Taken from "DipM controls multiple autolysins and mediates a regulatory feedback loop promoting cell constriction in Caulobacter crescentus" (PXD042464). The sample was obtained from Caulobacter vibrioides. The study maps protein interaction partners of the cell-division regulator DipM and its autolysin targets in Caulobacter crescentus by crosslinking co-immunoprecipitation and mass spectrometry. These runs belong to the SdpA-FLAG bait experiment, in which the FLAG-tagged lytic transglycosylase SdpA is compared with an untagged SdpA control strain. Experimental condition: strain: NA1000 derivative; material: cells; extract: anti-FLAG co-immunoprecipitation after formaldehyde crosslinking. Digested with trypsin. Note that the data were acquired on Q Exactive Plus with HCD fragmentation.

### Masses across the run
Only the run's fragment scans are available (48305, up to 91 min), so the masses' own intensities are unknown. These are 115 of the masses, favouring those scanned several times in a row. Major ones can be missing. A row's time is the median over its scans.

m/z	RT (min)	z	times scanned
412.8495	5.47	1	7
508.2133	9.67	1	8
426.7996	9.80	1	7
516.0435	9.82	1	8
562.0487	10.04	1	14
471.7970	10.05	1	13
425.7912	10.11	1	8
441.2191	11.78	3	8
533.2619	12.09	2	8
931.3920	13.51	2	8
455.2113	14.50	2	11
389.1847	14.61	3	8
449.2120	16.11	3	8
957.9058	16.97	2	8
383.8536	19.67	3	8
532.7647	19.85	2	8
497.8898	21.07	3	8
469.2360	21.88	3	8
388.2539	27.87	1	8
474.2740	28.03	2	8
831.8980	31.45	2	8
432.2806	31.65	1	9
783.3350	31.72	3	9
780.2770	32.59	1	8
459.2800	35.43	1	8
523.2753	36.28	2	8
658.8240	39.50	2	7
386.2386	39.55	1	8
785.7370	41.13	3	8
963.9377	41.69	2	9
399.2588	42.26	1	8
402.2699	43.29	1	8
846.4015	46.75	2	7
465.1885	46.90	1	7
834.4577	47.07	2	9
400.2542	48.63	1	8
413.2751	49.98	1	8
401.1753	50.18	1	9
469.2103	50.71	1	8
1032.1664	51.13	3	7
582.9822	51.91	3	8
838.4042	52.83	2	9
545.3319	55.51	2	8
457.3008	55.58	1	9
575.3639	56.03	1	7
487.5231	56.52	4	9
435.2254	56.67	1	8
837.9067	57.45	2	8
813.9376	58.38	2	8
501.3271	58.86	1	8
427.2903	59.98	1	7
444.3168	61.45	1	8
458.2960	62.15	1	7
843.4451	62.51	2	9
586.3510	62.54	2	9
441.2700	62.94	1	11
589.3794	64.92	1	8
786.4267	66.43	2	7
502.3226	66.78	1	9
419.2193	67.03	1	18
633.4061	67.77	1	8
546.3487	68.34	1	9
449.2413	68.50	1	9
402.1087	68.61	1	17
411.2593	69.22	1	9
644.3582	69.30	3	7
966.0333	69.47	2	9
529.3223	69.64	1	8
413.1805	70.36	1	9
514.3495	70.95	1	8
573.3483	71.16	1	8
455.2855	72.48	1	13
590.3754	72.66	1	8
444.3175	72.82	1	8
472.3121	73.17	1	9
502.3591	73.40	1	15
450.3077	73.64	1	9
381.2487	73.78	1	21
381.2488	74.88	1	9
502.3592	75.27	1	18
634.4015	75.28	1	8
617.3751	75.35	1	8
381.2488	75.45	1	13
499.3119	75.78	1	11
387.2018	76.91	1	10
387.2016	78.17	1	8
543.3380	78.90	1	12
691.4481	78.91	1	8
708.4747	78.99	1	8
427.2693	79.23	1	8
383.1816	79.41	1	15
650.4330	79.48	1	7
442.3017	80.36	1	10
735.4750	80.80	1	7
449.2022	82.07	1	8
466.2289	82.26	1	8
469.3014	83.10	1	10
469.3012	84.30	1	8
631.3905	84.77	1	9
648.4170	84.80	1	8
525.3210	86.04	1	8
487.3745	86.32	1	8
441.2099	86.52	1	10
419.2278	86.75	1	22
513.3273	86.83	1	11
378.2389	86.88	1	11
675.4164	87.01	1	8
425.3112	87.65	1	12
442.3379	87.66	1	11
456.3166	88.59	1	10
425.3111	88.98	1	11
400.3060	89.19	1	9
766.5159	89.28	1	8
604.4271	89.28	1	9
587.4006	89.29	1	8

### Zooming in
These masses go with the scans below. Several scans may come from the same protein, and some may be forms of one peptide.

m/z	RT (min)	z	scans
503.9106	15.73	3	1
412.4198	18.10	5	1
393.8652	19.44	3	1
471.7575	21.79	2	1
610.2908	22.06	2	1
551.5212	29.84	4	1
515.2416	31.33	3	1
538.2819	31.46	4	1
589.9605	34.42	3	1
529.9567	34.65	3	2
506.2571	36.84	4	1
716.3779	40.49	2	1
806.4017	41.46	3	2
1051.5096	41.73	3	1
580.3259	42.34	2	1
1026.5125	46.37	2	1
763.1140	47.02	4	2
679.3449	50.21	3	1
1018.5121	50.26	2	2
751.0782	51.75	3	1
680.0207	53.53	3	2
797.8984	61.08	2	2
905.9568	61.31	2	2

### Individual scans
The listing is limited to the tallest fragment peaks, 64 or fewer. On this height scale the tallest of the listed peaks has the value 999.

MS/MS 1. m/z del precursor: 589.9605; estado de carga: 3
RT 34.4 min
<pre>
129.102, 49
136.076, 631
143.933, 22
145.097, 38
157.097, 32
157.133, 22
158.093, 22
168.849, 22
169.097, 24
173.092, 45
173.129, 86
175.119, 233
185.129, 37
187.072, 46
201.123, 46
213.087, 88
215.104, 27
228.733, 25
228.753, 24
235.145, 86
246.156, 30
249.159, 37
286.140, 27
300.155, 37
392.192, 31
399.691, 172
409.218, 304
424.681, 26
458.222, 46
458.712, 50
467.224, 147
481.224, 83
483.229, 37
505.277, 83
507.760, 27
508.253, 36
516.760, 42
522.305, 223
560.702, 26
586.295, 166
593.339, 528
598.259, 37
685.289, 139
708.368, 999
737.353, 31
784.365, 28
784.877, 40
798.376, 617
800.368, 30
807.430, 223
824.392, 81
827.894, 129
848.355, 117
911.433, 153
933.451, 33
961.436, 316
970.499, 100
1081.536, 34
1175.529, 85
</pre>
What each peak is:
y1: 175.12
y2: 246.16
y3: 409.22
y4: 522.31
y5: 593.34
y6: 708.37
y7: 807.43
y8: 970.50
y14++: 827.89
b2: 201.12
b5: 586.30
b7: 798.38
b7++: 399.69
b8: 961.44
b8++: 481.22
b10: 1175.53
y1-NH3: 158.09
y3-NH3: 392.19
y4-NH3: 505.28
a2: 173.13
internal AL-CO: 157.13
internal AL: 185.13
internal DA: 187.07
internal PD: 213.09
internal VD: 215.10
internal VDA: 286.14
internal DAL: 300.16
internal DRNP: 483.23
imm Y: 136.08
Call: LSDRNPDYVDALYAR - 0.99
Source protein: NADP-dependent malic enzyme (CCNA_03663, A0A0H3CFK2)

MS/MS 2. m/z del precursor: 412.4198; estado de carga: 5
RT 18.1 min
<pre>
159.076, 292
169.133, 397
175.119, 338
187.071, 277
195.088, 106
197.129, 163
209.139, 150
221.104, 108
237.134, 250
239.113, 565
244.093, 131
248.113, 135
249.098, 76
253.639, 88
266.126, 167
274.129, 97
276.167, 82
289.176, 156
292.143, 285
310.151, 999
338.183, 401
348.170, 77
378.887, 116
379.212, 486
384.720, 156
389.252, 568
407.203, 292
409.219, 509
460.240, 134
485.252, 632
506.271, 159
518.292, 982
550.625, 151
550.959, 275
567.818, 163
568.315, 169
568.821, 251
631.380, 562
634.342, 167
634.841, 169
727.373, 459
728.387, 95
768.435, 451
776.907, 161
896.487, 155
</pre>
What each peak is:
y1: 175.12
y2: 276.17
y3: 389.25
y4: 518.29
y5: 631.38
y6: 768.44
y6++: 384.72
y7: 896.49
y10++: 634.34
y12++: 727.37
y12+++: 485.25
y13++: 776.91
y14+++: 550.63
b3: 310.15
b4: 409.22
b5: 506.27
b5++: 253.64
y9-H2O++: 567.82
y9-NH3++: 568.32
b3-H2O: 292.14
internal GE-CO: 159.08
internal VP-CO: 169.13
internal GE: 187.07
internal VP: 197.13
internal HV-CO: 209.14
internal TH-H2O: 221.10
internal HV: 237.13
internal TH: 239.11
internal DQ: 244.09
internal QH: 266.13
internal THV: 338.18
internal QHL: 379.21
y14+++ iso1: 550.96
y10++ iso1: 634.84
Call: ATHVPVGEDQKQHLELTR - 0.99
Source protein: Tryptophan--tRNA ligase (trpS, Q9AC05)

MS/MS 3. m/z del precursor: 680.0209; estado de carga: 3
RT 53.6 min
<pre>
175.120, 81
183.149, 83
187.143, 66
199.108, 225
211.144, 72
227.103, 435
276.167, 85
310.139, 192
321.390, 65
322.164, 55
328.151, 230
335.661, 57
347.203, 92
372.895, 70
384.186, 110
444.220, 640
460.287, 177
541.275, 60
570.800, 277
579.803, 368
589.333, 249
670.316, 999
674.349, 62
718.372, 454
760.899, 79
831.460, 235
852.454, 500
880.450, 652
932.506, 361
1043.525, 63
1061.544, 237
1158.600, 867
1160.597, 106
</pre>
What each peak is:
y1: 175.12
y2: 276.17
y3: 347.20
y4: 460.29
y5: 589.33
y6: 718.37
y7: 831.46
y8: 932.51
y9: 1061.54
y10: 1158.60
y10++: 579.80
b4: 444.22
b5: 541.28
b6: 670.32
b6++: 335.66
b7++: 384.19
b8: 880.45
y9-H2O: 1043.53
y10-H2O++: 570.80
a8: 852.45
parent-NH3+++: 674.35
internal PL-CO: 183.15
internal PE-CO: 199.11
internal PL: 211.14
internal PE: 227.10
internal PET-H2O: 310.14
internal PET: 328.15
Call: ARTDPEPLPETIEELATR - 0.99
Source protein: Tryptophan--tRNA ligase (trpS, Q9AC05)

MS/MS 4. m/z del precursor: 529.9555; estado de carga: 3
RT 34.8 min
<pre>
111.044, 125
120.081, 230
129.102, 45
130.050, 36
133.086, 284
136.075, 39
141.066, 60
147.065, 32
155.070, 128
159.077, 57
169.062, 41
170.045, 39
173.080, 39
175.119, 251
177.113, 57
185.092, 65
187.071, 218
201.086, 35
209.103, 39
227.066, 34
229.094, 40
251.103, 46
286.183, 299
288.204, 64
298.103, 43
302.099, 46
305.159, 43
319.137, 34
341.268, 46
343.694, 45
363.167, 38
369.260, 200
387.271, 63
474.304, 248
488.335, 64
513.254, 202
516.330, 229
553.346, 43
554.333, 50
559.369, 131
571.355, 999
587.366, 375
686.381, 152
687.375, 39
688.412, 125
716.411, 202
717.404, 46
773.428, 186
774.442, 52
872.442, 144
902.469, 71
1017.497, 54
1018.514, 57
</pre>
What each peak is:
y1: 175.12
y2: 288.20
y3: 387.27
y4: 474.30
y5: 571.36
y5++: 286.18
y6: 686.38
y6++: 343.69
y8: 872.44
b3: 369.26
b4: 516.33
b5: 587.37
b6: 716.41
b7: 773.43
b8: 902.47
b9: 1017.50
y5-H2O: 553.35
y5-NH3: 554.33
a3: 341.27
a4: 488.34
a5: 559.37
a6: 688.41
internal EG-CO: 159.08
internal EG-H2O: 169.06
internal PS: 185.09
internal EG: 187.07
internal AE: 201.09
internal GED: 302.10
imm F: 120.08
Call: RIVFAEGEDPSVIR - 0.99
Source protein: NADP-dependent malic enzyme (CCNA_03663, A0A0H3CFK2)

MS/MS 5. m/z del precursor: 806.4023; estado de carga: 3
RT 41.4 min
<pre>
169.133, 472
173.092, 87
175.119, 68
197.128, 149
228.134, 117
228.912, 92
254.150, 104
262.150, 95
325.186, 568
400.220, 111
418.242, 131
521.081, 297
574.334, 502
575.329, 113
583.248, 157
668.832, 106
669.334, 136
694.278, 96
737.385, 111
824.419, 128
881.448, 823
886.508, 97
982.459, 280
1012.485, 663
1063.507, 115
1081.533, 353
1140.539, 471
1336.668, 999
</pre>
What each peak is:
y1: 175.12
y2: 262.15
y4: 418.24
y6: 574.33
y7: 737.39
y8: 824.42
y9: 881.45
y10: 1012.49
y11: 1140.54
y13: 1336.67
y13++: 668.83
b2: 173.09
b4: 400.22
b10: 982.46
b11: 1081.53
b3-H2O: 254.15
b11-H2O: 1063.51
internal VP-CO: 169.13
internal VP: 197.13
internal VQ: 228.13
internal QVP: 325.19
y13++ iso1: 669.33
Call: ATVQGPDGQQVPVQMGSYGVGVSR - 0.99
Source protein: Proline--tRNA ligase (proS, B8GWT1)

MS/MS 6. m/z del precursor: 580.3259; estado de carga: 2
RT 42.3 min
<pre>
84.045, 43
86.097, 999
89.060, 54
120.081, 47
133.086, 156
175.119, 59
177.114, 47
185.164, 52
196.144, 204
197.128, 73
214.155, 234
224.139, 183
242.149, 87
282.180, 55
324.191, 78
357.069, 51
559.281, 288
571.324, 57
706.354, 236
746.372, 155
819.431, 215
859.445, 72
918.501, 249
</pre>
What each peak is:
y1: 175.12
y5: 559.28
y6: 706.35
y7: 819.43
y8: 918.50
b2: 242.15
b2-H2O: 224.14
b3-NH3: 324.19
a2: 214.16
parent-H2O++: 571.32
imm E-H2O: 84.05
imm L/I: 86.10
imm F: 120.08
Call: QIVIFPEGTR - 0.99
Source protein: 1-acyl-sn-glycerol-3-phosphate acyltransferase (CCNA_02302, A0A0H3CA30)

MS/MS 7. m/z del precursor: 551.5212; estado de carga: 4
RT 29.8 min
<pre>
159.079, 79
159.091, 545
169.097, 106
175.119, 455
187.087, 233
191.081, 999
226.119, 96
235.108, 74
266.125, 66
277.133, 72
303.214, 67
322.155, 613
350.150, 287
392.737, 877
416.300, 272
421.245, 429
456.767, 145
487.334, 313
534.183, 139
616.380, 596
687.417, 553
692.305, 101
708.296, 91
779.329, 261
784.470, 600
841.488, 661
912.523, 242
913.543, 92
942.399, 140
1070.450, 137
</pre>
What each peak is:
y1: 175.12
y2: 303.21
y3: 416.30
y4: 487.33
y5: 616.38
y6: 687.42
y7: 784.47
y7++: 392.74
y8: 841.49
y8++: 421.25
y9: 912.52
y9++: 456.77
b2: 350.15
a2: 322.16
internal PA: 169.10
internal AGP: 226.12
internal AY: 235.11
internal HQ: 266.13
internal PEHQEA: 692.31
imm W: 159.09
Call: YWSPEHQEAYAGPAEALKR - 0.99
Source protein: DUF2093 domain-containing protein (CCNA_02330, A0A0H3CA61)

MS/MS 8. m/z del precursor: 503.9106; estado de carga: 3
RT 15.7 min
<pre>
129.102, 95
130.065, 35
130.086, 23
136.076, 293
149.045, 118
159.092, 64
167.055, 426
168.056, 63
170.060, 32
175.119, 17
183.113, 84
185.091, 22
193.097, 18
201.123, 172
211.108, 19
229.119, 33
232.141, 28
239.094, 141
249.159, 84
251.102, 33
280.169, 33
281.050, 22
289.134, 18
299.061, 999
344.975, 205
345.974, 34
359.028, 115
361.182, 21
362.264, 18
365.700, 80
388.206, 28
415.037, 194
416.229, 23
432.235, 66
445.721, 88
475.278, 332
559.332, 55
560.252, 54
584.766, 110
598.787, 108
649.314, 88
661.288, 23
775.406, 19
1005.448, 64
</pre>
What each peak is:
y6: 559.33
y6++: 280.17
y8: 775.41
y8++: 388.21
y9++: 445.72
y11++: 584.77
b2: 229.12
y1-H2O: 129.10
y1-NH3: 130.09
b2-H2O: 211.11
a2: 201.12
imm Y: 136.08
Call: EVLYDDTDARGGAK - 0.90
Source protein: Proline--tRNA ligase (proS, B8GWT1)

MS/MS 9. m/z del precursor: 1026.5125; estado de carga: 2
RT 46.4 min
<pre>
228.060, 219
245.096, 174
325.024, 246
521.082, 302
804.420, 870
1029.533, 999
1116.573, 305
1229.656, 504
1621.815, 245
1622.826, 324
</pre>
What each peak is:
y8: 804.42
y10: 1029.53
y11: 1116.57
y12: 1229.66
y16: 1621.82
internal PM(+15.99): 245.10
y16 iso1: 1622.83
Call: SPM(+15.99)VGTAYLSPQPGADAFVK - 0.90
Source protein: Biotin carboxyl carrier protein of acetyl-CoA carboxylase (CCNA_01960, A0A0H3C9I8)

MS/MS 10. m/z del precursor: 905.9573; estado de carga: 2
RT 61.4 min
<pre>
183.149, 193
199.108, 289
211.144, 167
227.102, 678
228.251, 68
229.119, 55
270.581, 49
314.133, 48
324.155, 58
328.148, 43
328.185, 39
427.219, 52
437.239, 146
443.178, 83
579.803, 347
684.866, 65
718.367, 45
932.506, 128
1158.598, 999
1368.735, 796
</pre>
Against scan 3, the neutral mass is about 227.14 Da lighter. The peaks in common include scan 3's y6, y8, y10 and y10++. Shifted by that mass: that scan's b5 to 314.13 (b3 here), b6 to 443.18 (b4 here).
What each peak is:
y6: 718.37
y8: 932.51
y10: 1158.60
y10++: 579.80
y12: 1368.74
y12++: 684.87
b3: 314.13
b4: 443.18
internal PL-CO: 183.15
internal PE-CO: 199.11
internal PL: 211.14
internal PE: 227.10
internal PEP: 324.16
internal PET: 328.15
internal PEPL: 437.24
Call: TDPEPLPETIEELATR - 0.90
Source protein: Tryptophan--tRNA ligase (trpS, Q9AC05)

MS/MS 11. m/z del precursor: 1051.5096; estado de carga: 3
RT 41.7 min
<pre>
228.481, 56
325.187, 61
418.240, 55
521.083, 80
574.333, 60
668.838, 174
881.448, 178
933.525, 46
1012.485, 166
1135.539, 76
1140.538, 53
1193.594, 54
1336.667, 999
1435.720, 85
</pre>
Compared with scan 5, this peptide measures about 735.32 Da heavier. Recurring here: scan 5's y4, y6, y9, y10, y11, y13 and y13++. Moved by the same mass: that scan's b4 to 1135.54 (b10 here).
What each peak is:
y4: 418.24
y6: 574.33
y9: 881.45
y10: 1012.49
y11: 1140.54
y13: 1336.67
y13++: 668.84
y14: 1435.72
b10: 1135.54
internal QVP: 325.19
Call: YSEPMKATVQGPDGQQVPVQMGSYGVGVSR - 0.90
Source protein: Proline--tRNA ligase (proS, B8GWT1)

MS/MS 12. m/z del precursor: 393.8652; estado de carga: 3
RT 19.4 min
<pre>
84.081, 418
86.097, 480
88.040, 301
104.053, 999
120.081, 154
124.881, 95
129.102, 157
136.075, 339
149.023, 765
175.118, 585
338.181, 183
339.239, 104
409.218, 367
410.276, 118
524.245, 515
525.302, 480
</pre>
What each peak is:
y1: 175.12
y2: 338.18
y3: 409.22
y4: 524.25
b3: 339.24
b4: 410.28
b5: 525.30
imm K-NH3: 84.08
imm L/I: 86.10
imm D: 88.04
imm M: 104.05
imm Y: 136.08
Call: KPIADMDAYR - 0.99
Source protein: NADP-dependent malic enzyme (CCNA_03663, A0A0H3CFK2)

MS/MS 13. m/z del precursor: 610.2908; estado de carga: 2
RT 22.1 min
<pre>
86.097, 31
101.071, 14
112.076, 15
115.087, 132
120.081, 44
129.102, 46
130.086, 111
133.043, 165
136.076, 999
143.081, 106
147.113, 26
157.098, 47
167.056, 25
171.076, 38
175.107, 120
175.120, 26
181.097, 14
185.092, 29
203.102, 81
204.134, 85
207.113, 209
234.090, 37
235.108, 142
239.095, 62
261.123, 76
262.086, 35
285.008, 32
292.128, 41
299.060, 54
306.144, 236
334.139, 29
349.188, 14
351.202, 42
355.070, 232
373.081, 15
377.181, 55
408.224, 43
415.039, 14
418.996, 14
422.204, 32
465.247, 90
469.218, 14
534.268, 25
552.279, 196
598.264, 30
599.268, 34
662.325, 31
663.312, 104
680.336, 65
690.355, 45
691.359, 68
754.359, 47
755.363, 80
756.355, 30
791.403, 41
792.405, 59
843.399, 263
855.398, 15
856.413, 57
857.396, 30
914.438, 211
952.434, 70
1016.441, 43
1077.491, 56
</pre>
What each peak is:
y1: 147.11
y2: 204.13
y3: 351.20
y4: 408.22
y5: 465.25
y6: 552.28
y7: 680.34
y8: 843.40
y8++: 422.20
y9: 914.44
y10: 1077.49
b2: 143.08
b3: 306.14
b4: 377.18
b10: 1016.44
y1-H2O: 129.10
y1-NH3: 130.09
y6-H2O: 534.27
y7-H2O: 662.33
y7-NH3: 663.31
a2: 115.09
a4: 349.19
internal AY-CO: 207.11
internal AY: 235.11
internal YQ: 292.13
imm Q: 101.07
imm F: 120.08
imm Y: 136.08
Call: AAYAYQSGGFGK - 0.99
Source protein: NADP-dependent malic enzyme (CCNA_03663, A0A0H3CFK2)

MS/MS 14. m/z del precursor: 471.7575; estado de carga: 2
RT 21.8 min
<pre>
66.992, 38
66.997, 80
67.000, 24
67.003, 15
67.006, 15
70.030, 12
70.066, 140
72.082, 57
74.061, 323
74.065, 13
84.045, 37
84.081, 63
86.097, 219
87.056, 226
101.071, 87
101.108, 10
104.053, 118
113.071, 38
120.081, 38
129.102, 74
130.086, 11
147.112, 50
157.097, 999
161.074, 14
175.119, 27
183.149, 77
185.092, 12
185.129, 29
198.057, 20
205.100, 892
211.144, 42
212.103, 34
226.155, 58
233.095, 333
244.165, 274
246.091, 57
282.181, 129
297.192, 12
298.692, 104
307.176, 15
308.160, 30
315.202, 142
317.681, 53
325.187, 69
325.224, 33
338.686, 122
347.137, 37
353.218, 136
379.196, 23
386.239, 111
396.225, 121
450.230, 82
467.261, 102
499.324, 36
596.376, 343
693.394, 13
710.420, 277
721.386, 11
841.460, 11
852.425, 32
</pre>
What each peak is:
y1: 147.11
y2: 244.17
y3: 315.20
y4: 386.24
y5: 499.32
y6: 596.38
y6++: 298.69
y7: 710.42
y8: 841.46
b2: 233.10
b3: 347.14
y1-H2O: 129.10
y1-NH3: 130.09
y2-H2O: 226.16
y3-H2O: 297.19
y7-NH3: 693.39
a1: 74.06
a2: 205.10
internal PI-CO: 183.15
internal IA: 185.13
internal PI: 211.14
internal NP: 212.10
internal MN: 246.09
internal PIA: 282.18
internal NPI: 325.19
internal PIAA: 353.22
internal NPIA: 396.23
imm P: 70.07
imm K-NH3: 84.08
imm L/I: 86.10
imm N: 87.06
imm K: 101.11
imm M: 104.05
Call: TMNPIAAPK - 0.99
Source protein: Biotin carboxyl carrier protein of acetyl-CoA carboxylase (CCNA_01960, A0A0H3C9I8)

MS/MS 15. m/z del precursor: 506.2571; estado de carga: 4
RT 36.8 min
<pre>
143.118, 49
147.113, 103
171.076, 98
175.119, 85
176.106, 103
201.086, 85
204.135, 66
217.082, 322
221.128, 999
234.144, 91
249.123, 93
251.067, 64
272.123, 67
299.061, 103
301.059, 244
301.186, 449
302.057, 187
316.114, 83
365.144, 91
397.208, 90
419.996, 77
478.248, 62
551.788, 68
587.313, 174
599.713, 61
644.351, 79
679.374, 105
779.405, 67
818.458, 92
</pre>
What each peak is:
y1: 147.11
y2: 204.14
y3: 301.19
y7: 818.46
y9++: 551.79
y10++: 587.31
y12++: 679.37
y14++: 779.41
b2: 249.12
y6-H2O: 644.35
a2: 221.13
internal AE: 201.09
internal TD: 217.08
internal AEA: 272.12
internal DAE: 316.11
Call: TFTDAEALAFHRYPTPGK - 0.99
Source protein: NADP-dependent malic enzyme (CCNA_03663, A0A0H3CFK2)

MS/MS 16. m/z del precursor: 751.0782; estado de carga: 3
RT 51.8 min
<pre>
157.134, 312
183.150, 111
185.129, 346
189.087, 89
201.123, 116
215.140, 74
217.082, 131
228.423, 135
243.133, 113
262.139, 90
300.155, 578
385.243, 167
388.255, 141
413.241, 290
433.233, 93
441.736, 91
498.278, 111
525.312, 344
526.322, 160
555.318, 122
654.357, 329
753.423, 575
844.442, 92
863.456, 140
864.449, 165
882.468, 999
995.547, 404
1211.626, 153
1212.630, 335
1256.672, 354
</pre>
What each peak is:
y4: 388.26
y5: 525.31
y6: 654.36
y7: 753.42
y8: 882.47
y8++: 441.74
y9: 995.55
y9++: 498.28
y11: 1211.63
y16++: 863.46
b2: 185.13
b3: 300.16
b4: 413.24
b5: 526.32
b12: 1256.67
y8-H2O: 864.45
b11-H2O++: 555.32
a2: 157.13
a4: 385.24
internal DT-CO: 189.09
internal LS: 201.12
internal EI-CO: 215.14
internal DT: 217.08
internal EI: 243.13
Call: LADILKDTGLSEIEVEHAGLK - 0.99
Source protein: Biotin carboxyl carrier protein of acetyl-CoA carboxylase (CCNA_01960, A0A0H3C9I8)

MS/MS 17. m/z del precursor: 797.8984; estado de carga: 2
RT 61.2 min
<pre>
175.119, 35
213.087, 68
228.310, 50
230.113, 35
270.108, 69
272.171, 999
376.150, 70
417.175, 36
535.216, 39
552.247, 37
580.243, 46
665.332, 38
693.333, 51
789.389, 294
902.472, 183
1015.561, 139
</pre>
What each peak is:
y1: 175.12
y2: 272.17
y7: 789.39
y8: 902.47
y9: 1015.56
b4: 417.18
b5: 580.24
b6: 693.33
a5: 552.25
a6: 665.33
internal PD: 213.09
internal GPD: 270.11
internal PDY: 376.15
Call: FGPDYIIPSAFDPR - 0.90
Source protein: NADP-dependent malic enzyme (CCNA_03663, A0A0H3CFK2)

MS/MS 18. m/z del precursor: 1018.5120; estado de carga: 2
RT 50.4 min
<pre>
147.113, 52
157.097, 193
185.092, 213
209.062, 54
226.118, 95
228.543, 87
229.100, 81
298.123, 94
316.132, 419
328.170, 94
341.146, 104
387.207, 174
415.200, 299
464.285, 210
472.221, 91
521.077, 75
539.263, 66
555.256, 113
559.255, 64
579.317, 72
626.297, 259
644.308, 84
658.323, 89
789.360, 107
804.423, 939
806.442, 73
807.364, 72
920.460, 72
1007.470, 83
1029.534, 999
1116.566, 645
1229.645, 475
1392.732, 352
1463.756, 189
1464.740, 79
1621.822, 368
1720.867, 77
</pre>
Compared with scan 9, the neutral mass is about 16.00 Da lighter. Recurring here: that scan's y8, y10, y11, y12 and y16.
What each peak is:
y1: 147.11
y4: 464.29
y5: 579.32
y8: 804.42
y10: 1029.53
y11: 1116.57
y12: 1229.65
y13: 1392.73
y14: 1463.76
y16: 1621.82
y17: 1720.87
b2: 185.09
b3: 316.13
b4: 415.20
b5: 472.22
b7: 644.31
b8: 807.36
b9: 920.46
b10: 1007.47
b3-H2O: 298.12
b6-H2O: 555.26
b7-H2O: 626.30
b8-H2O: 789.36
a2: 157.10
a4: 387.21
internal PQ: 226.12
internal PM: 229.10
internal PMV: 328.17
internal PGAD: 341.15
Call: SPMVGTAYLSPQPGADAFVK - 0.99
Source protein: Biotin carboxyl carrier protein of acetyl-CoA carboxylase (CCNA_01960, A0A0H3C9I8)

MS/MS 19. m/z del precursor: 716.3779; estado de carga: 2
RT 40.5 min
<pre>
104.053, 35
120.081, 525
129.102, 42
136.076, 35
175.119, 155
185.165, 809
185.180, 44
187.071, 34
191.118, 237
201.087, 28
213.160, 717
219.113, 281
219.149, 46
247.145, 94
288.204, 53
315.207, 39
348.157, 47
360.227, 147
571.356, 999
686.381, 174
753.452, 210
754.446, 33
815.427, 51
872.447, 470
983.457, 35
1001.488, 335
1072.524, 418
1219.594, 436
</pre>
Relative to scan 4, the neutral mass is about 156.10 Da lighter. The peaks in common include scan 4's y1, y2, y5, y6 and y8. Moved by the same mass: scan 4's b3 to 213.16 (b2 here), b4 to 360.23 (b3 here).
What each peak is:
y1: 175.12
y2: 288.20
y5: 571.36
y6: 686.38
y7: 815.43
y8: 872.45
y9: 1001.49
y10: 1072.52
y11: 1219.59
b2: 213.16
b3: 360.23
a2: 185.17
internal EG: 187.07
internal FA-CO: 191.12
internal AE: 201.09
internal FA: 219.11
internal VF-CO: 219.15
internal VF: 247.15
internal FAE: 348.16
imm F: 120.08
Call: IVFAEGEDPSVIR - 0.99
Source protein: NADP-dependent malic enzyme (CCNA_03663, A0A0H3CFK2)

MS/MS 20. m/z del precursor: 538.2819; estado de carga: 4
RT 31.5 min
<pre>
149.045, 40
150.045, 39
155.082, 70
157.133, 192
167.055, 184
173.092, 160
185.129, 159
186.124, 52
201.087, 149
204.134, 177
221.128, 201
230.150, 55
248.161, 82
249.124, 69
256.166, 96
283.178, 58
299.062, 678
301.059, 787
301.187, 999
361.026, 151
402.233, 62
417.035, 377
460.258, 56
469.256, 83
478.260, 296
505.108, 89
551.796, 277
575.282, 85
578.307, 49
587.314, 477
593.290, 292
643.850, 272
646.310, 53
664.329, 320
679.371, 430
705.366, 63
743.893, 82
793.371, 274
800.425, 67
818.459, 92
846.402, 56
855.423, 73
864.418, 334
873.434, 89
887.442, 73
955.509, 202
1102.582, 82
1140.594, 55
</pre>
Against scan 15, this peptide measures about 128.10 Da heavier. The peaks in common include that scan's y2, y3, y7, y9++, y10++ and y12++.
What each peak is:
y2: 204.13
y3: 301.19
y4: 402.23
y7: 818.46
y8: 955.51
y9: 1102.58
y9++: 551.80
y10++: 587.31
y11++: 643.85
y12++: 679.37
y13++: 743.89
y16++: 887.44
b2: 230.15
b4: 478.26
b5: 593.29
b6: 664.33
b7: 793.37
b8: 864.42
y2-H2O: 186.12
y3-H2O: 283.18
y7-H2O: 800.43
y8-H2O++: 469.26
y10-H2O++: 578.31
b4-H2O: 460.26
b5-H2O: 575.28
b6-H2O: 646.31
b8-H2O: 846.40
internal PG: 155.08
internal AL-CO: 157.13
internal AE-CO: 173.09
internal AL: 185.13
internal AE: 201.09
internal TF-CO: 221.13
internal TF: 249.12
internal ALA: 256.17
Call: KTFTDAEALAFHRYPTPGK - 0.99
Source protein: NADP-dependent malic enzyme (CCNA_03663, A0A0H3CFK2)

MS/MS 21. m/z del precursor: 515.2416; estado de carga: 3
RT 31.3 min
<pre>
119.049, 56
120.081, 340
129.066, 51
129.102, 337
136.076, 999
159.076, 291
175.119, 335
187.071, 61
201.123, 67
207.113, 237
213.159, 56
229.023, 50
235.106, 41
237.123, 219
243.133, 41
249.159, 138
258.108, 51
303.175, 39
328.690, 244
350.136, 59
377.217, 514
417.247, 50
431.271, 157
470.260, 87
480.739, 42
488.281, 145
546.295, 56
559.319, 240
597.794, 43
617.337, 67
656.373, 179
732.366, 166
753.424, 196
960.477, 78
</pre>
What each peak is:
y4: 431.27
y5: 546.30
y6: 617.34
y7: 732.37
y9: 960.48
y9++: 480.74
y11++: 597.79
b2: 187.07
b3: 350.14
y1-H2O: 129.10
a2: 159.08
internal GA: 129.07
internal AY-CO: 207.11
internal AY: 235.11
imm F: 120.08
imm Y: 136.08
Call: DAYSFDLDADGARK - 0.99
Source protein: Proline--tRNA ligase (proS, B8GWT1)
Probable second peptide in the scan: IVQELESGQAALER, 3+, precursor 514.94. Ions: y1 175.12, b2 213.16, y3 417.25, b4 470.26, y4 488.28, y5 559.32

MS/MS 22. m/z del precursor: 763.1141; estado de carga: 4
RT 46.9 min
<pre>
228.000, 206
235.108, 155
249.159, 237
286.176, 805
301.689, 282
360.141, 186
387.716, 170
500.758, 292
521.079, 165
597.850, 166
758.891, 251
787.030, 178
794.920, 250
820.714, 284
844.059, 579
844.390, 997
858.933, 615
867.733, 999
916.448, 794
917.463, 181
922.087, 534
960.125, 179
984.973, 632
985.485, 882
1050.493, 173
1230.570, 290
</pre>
What each peak is:
y5++: 301.69
y7++: 387.72
y9++: 500.76
y14++: 758.89
y16++: 858.93
y17++: 916.45
y18++: 984.97
y19++: 1050.49
y23+++: 844.06
y24+++: 867.73
y25+++: 922.09
b3: 286.18
internal YA: 235.11
internal TEE: 360.14
y23+++ iso1: 844.39
Call: TALYAATEEMHDEAAFNALPEGDRLSAR - 0.90
Source protein: Proline--tRNA ligase (proS, B8GWT1)

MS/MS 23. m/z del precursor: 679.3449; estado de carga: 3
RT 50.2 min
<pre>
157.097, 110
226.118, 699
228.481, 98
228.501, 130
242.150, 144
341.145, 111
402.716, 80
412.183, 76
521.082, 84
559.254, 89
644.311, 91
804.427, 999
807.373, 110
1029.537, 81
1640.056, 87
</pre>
The same neutral mass as scan 18, in a different charge state and at about the same time. Recurring here: scan 18's b7, b8, y8 and y10.
What each peak is:
y8: 804.43
y8++: 402.72
y10: 1029.54
b7: 644.31
b8: 807.37
a2: 157.10
internal PQ: 226.12
internal PGAD: 341.15
internal PGADA: 412.18
internal PGADAF: 559.25
Call: SPMVGTAYLSPQPGADAFVK - 0.60; other - 0.40
Source protein: Biotin carboxyl carrier protein of acetyl-CoA carboxylase (CCNA_01960, A0A0H3C9I8), if the peptide is right

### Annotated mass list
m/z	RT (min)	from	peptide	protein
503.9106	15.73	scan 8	EVLYDDTDARGGAK	proS
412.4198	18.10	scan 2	ATHVPVGEDQKQHLELTR	trpS
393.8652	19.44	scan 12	KPIADMDAYR	NADP-dependent malic enzyme (A0A0H3CFK2)
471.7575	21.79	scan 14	TMNPIAAPK	Biotin carboxyl carrier protein of acetyl-CoA carboxylase (A0A0H3C9I8)
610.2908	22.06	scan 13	AAYAYQSGGFGK	NADP-dependent malic enzyme (A0A0H3CFK2)
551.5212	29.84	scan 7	YWSPEHQEAYAGPAEALKR	DUF2093 domain-containing protein (A0A0H3CA61)
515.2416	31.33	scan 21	DAYSFDLDADGARK	proS
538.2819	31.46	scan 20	KTFTDAEALAFHRYPTPGK	NADP-dependent malic enzyme (A0A0H3CFK2)
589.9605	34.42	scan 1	LSDRNPDYVDALYAR	NADP-dependent malic enzyme (A0A0H3CFK2)
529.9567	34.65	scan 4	RIVFAEGEDPSVIR	NADP-dependent malic enzyme (A0A0H3CFK2)
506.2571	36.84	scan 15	TFTDAEALAFHRYPTPGK	NADP-dependent malic enzyme (A0A0H3CFK2)
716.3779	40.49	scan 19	IVFAEGEDPSVIR	NADP-dependent malic enzyme (A0A0H3CFK2)
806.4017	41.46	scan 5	ATVQGPDGQQVPVQMGSYGVGVSR	proS
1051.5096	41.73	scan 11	YSEPMKATVQGPDGQQVPVQMGSYGVGVSR	proS
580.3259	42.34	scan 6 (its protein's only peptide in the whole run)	QIVIFPEGTR	1-acyl-sn-glycerol-3-phosphate acyltransferase (A0A0H3CA30) (rests on one peptide)
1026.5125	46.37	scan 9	SPM(+15.99)VGTAYLSPQPGADAFVK	Biotin carboxyl carrier protein of acetyl-CoA carboxylase (A0A0H3C9I8)
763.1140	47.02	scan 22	TALYAATEEMHDEAAFNALPEGDRLSAR	proS
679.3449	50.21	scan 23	SPMVGTAYLSPQPGADAFVK (uncertain)	Biotin carboxyl carrier protein of acetyl-CoA carboxylase (A0A0H3C9I8), if the peptide is right
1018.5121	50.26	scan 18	SPMVGTAYLSPQPGADAFVK	Biotin carboxyl carrier protein of acetyl-CoA carboxylase (A0A0H3C9I8)
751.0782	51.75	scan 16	LADILKDTGLSEIEVEHAGLK	Biotin carboxyl carrier protein of acetyl-CoA carboxylase (A0A0H3C9I8)
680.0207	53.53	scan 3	ARTDPEPLPETIEELATR	trpS
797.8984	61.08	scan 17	FGPDYIIPSAFDPR	NADP-dependent malic enzyme (A0A0H3CFK2)
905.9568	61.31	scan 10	TDPEPLPETIEELATR	trpS

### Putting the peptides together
- Scans 1, 4, 12, 13, 15, 17, 19 and 20: 8 peptides of NADP-dependent malic enzyme (CCNA_03663, A0A0H3CFK2). These scans cover residues 12-30, 383-396, 417-426, 453-478 and 511-525 of its 766 residues.
- Scans 2, 3 and 10: 3 peptides of Tryptophan--tRNA ligase (trpS, Q9AC05). These scans cover residues 150-167 and 234-251 of its 344 residues.
- Scans 5, 8, 11, 21 and 22: 5 peptides of Proline--tRNA ligase (proS, B8GWT1). These scans cover residues 159-172, 252-279, 293-322 and 377-390 of its 443 residues.
- Scans 9, 14, 16 and 18: 3 peptides of Biotin carboxyl carrier protein of acetyl-CoA carboxylase (CCNA_01960, A0A0H3C9I8). These scans cover residues 24-44, 99-118 and 137-145 of its 170 residues. Scan 23 may belong here too.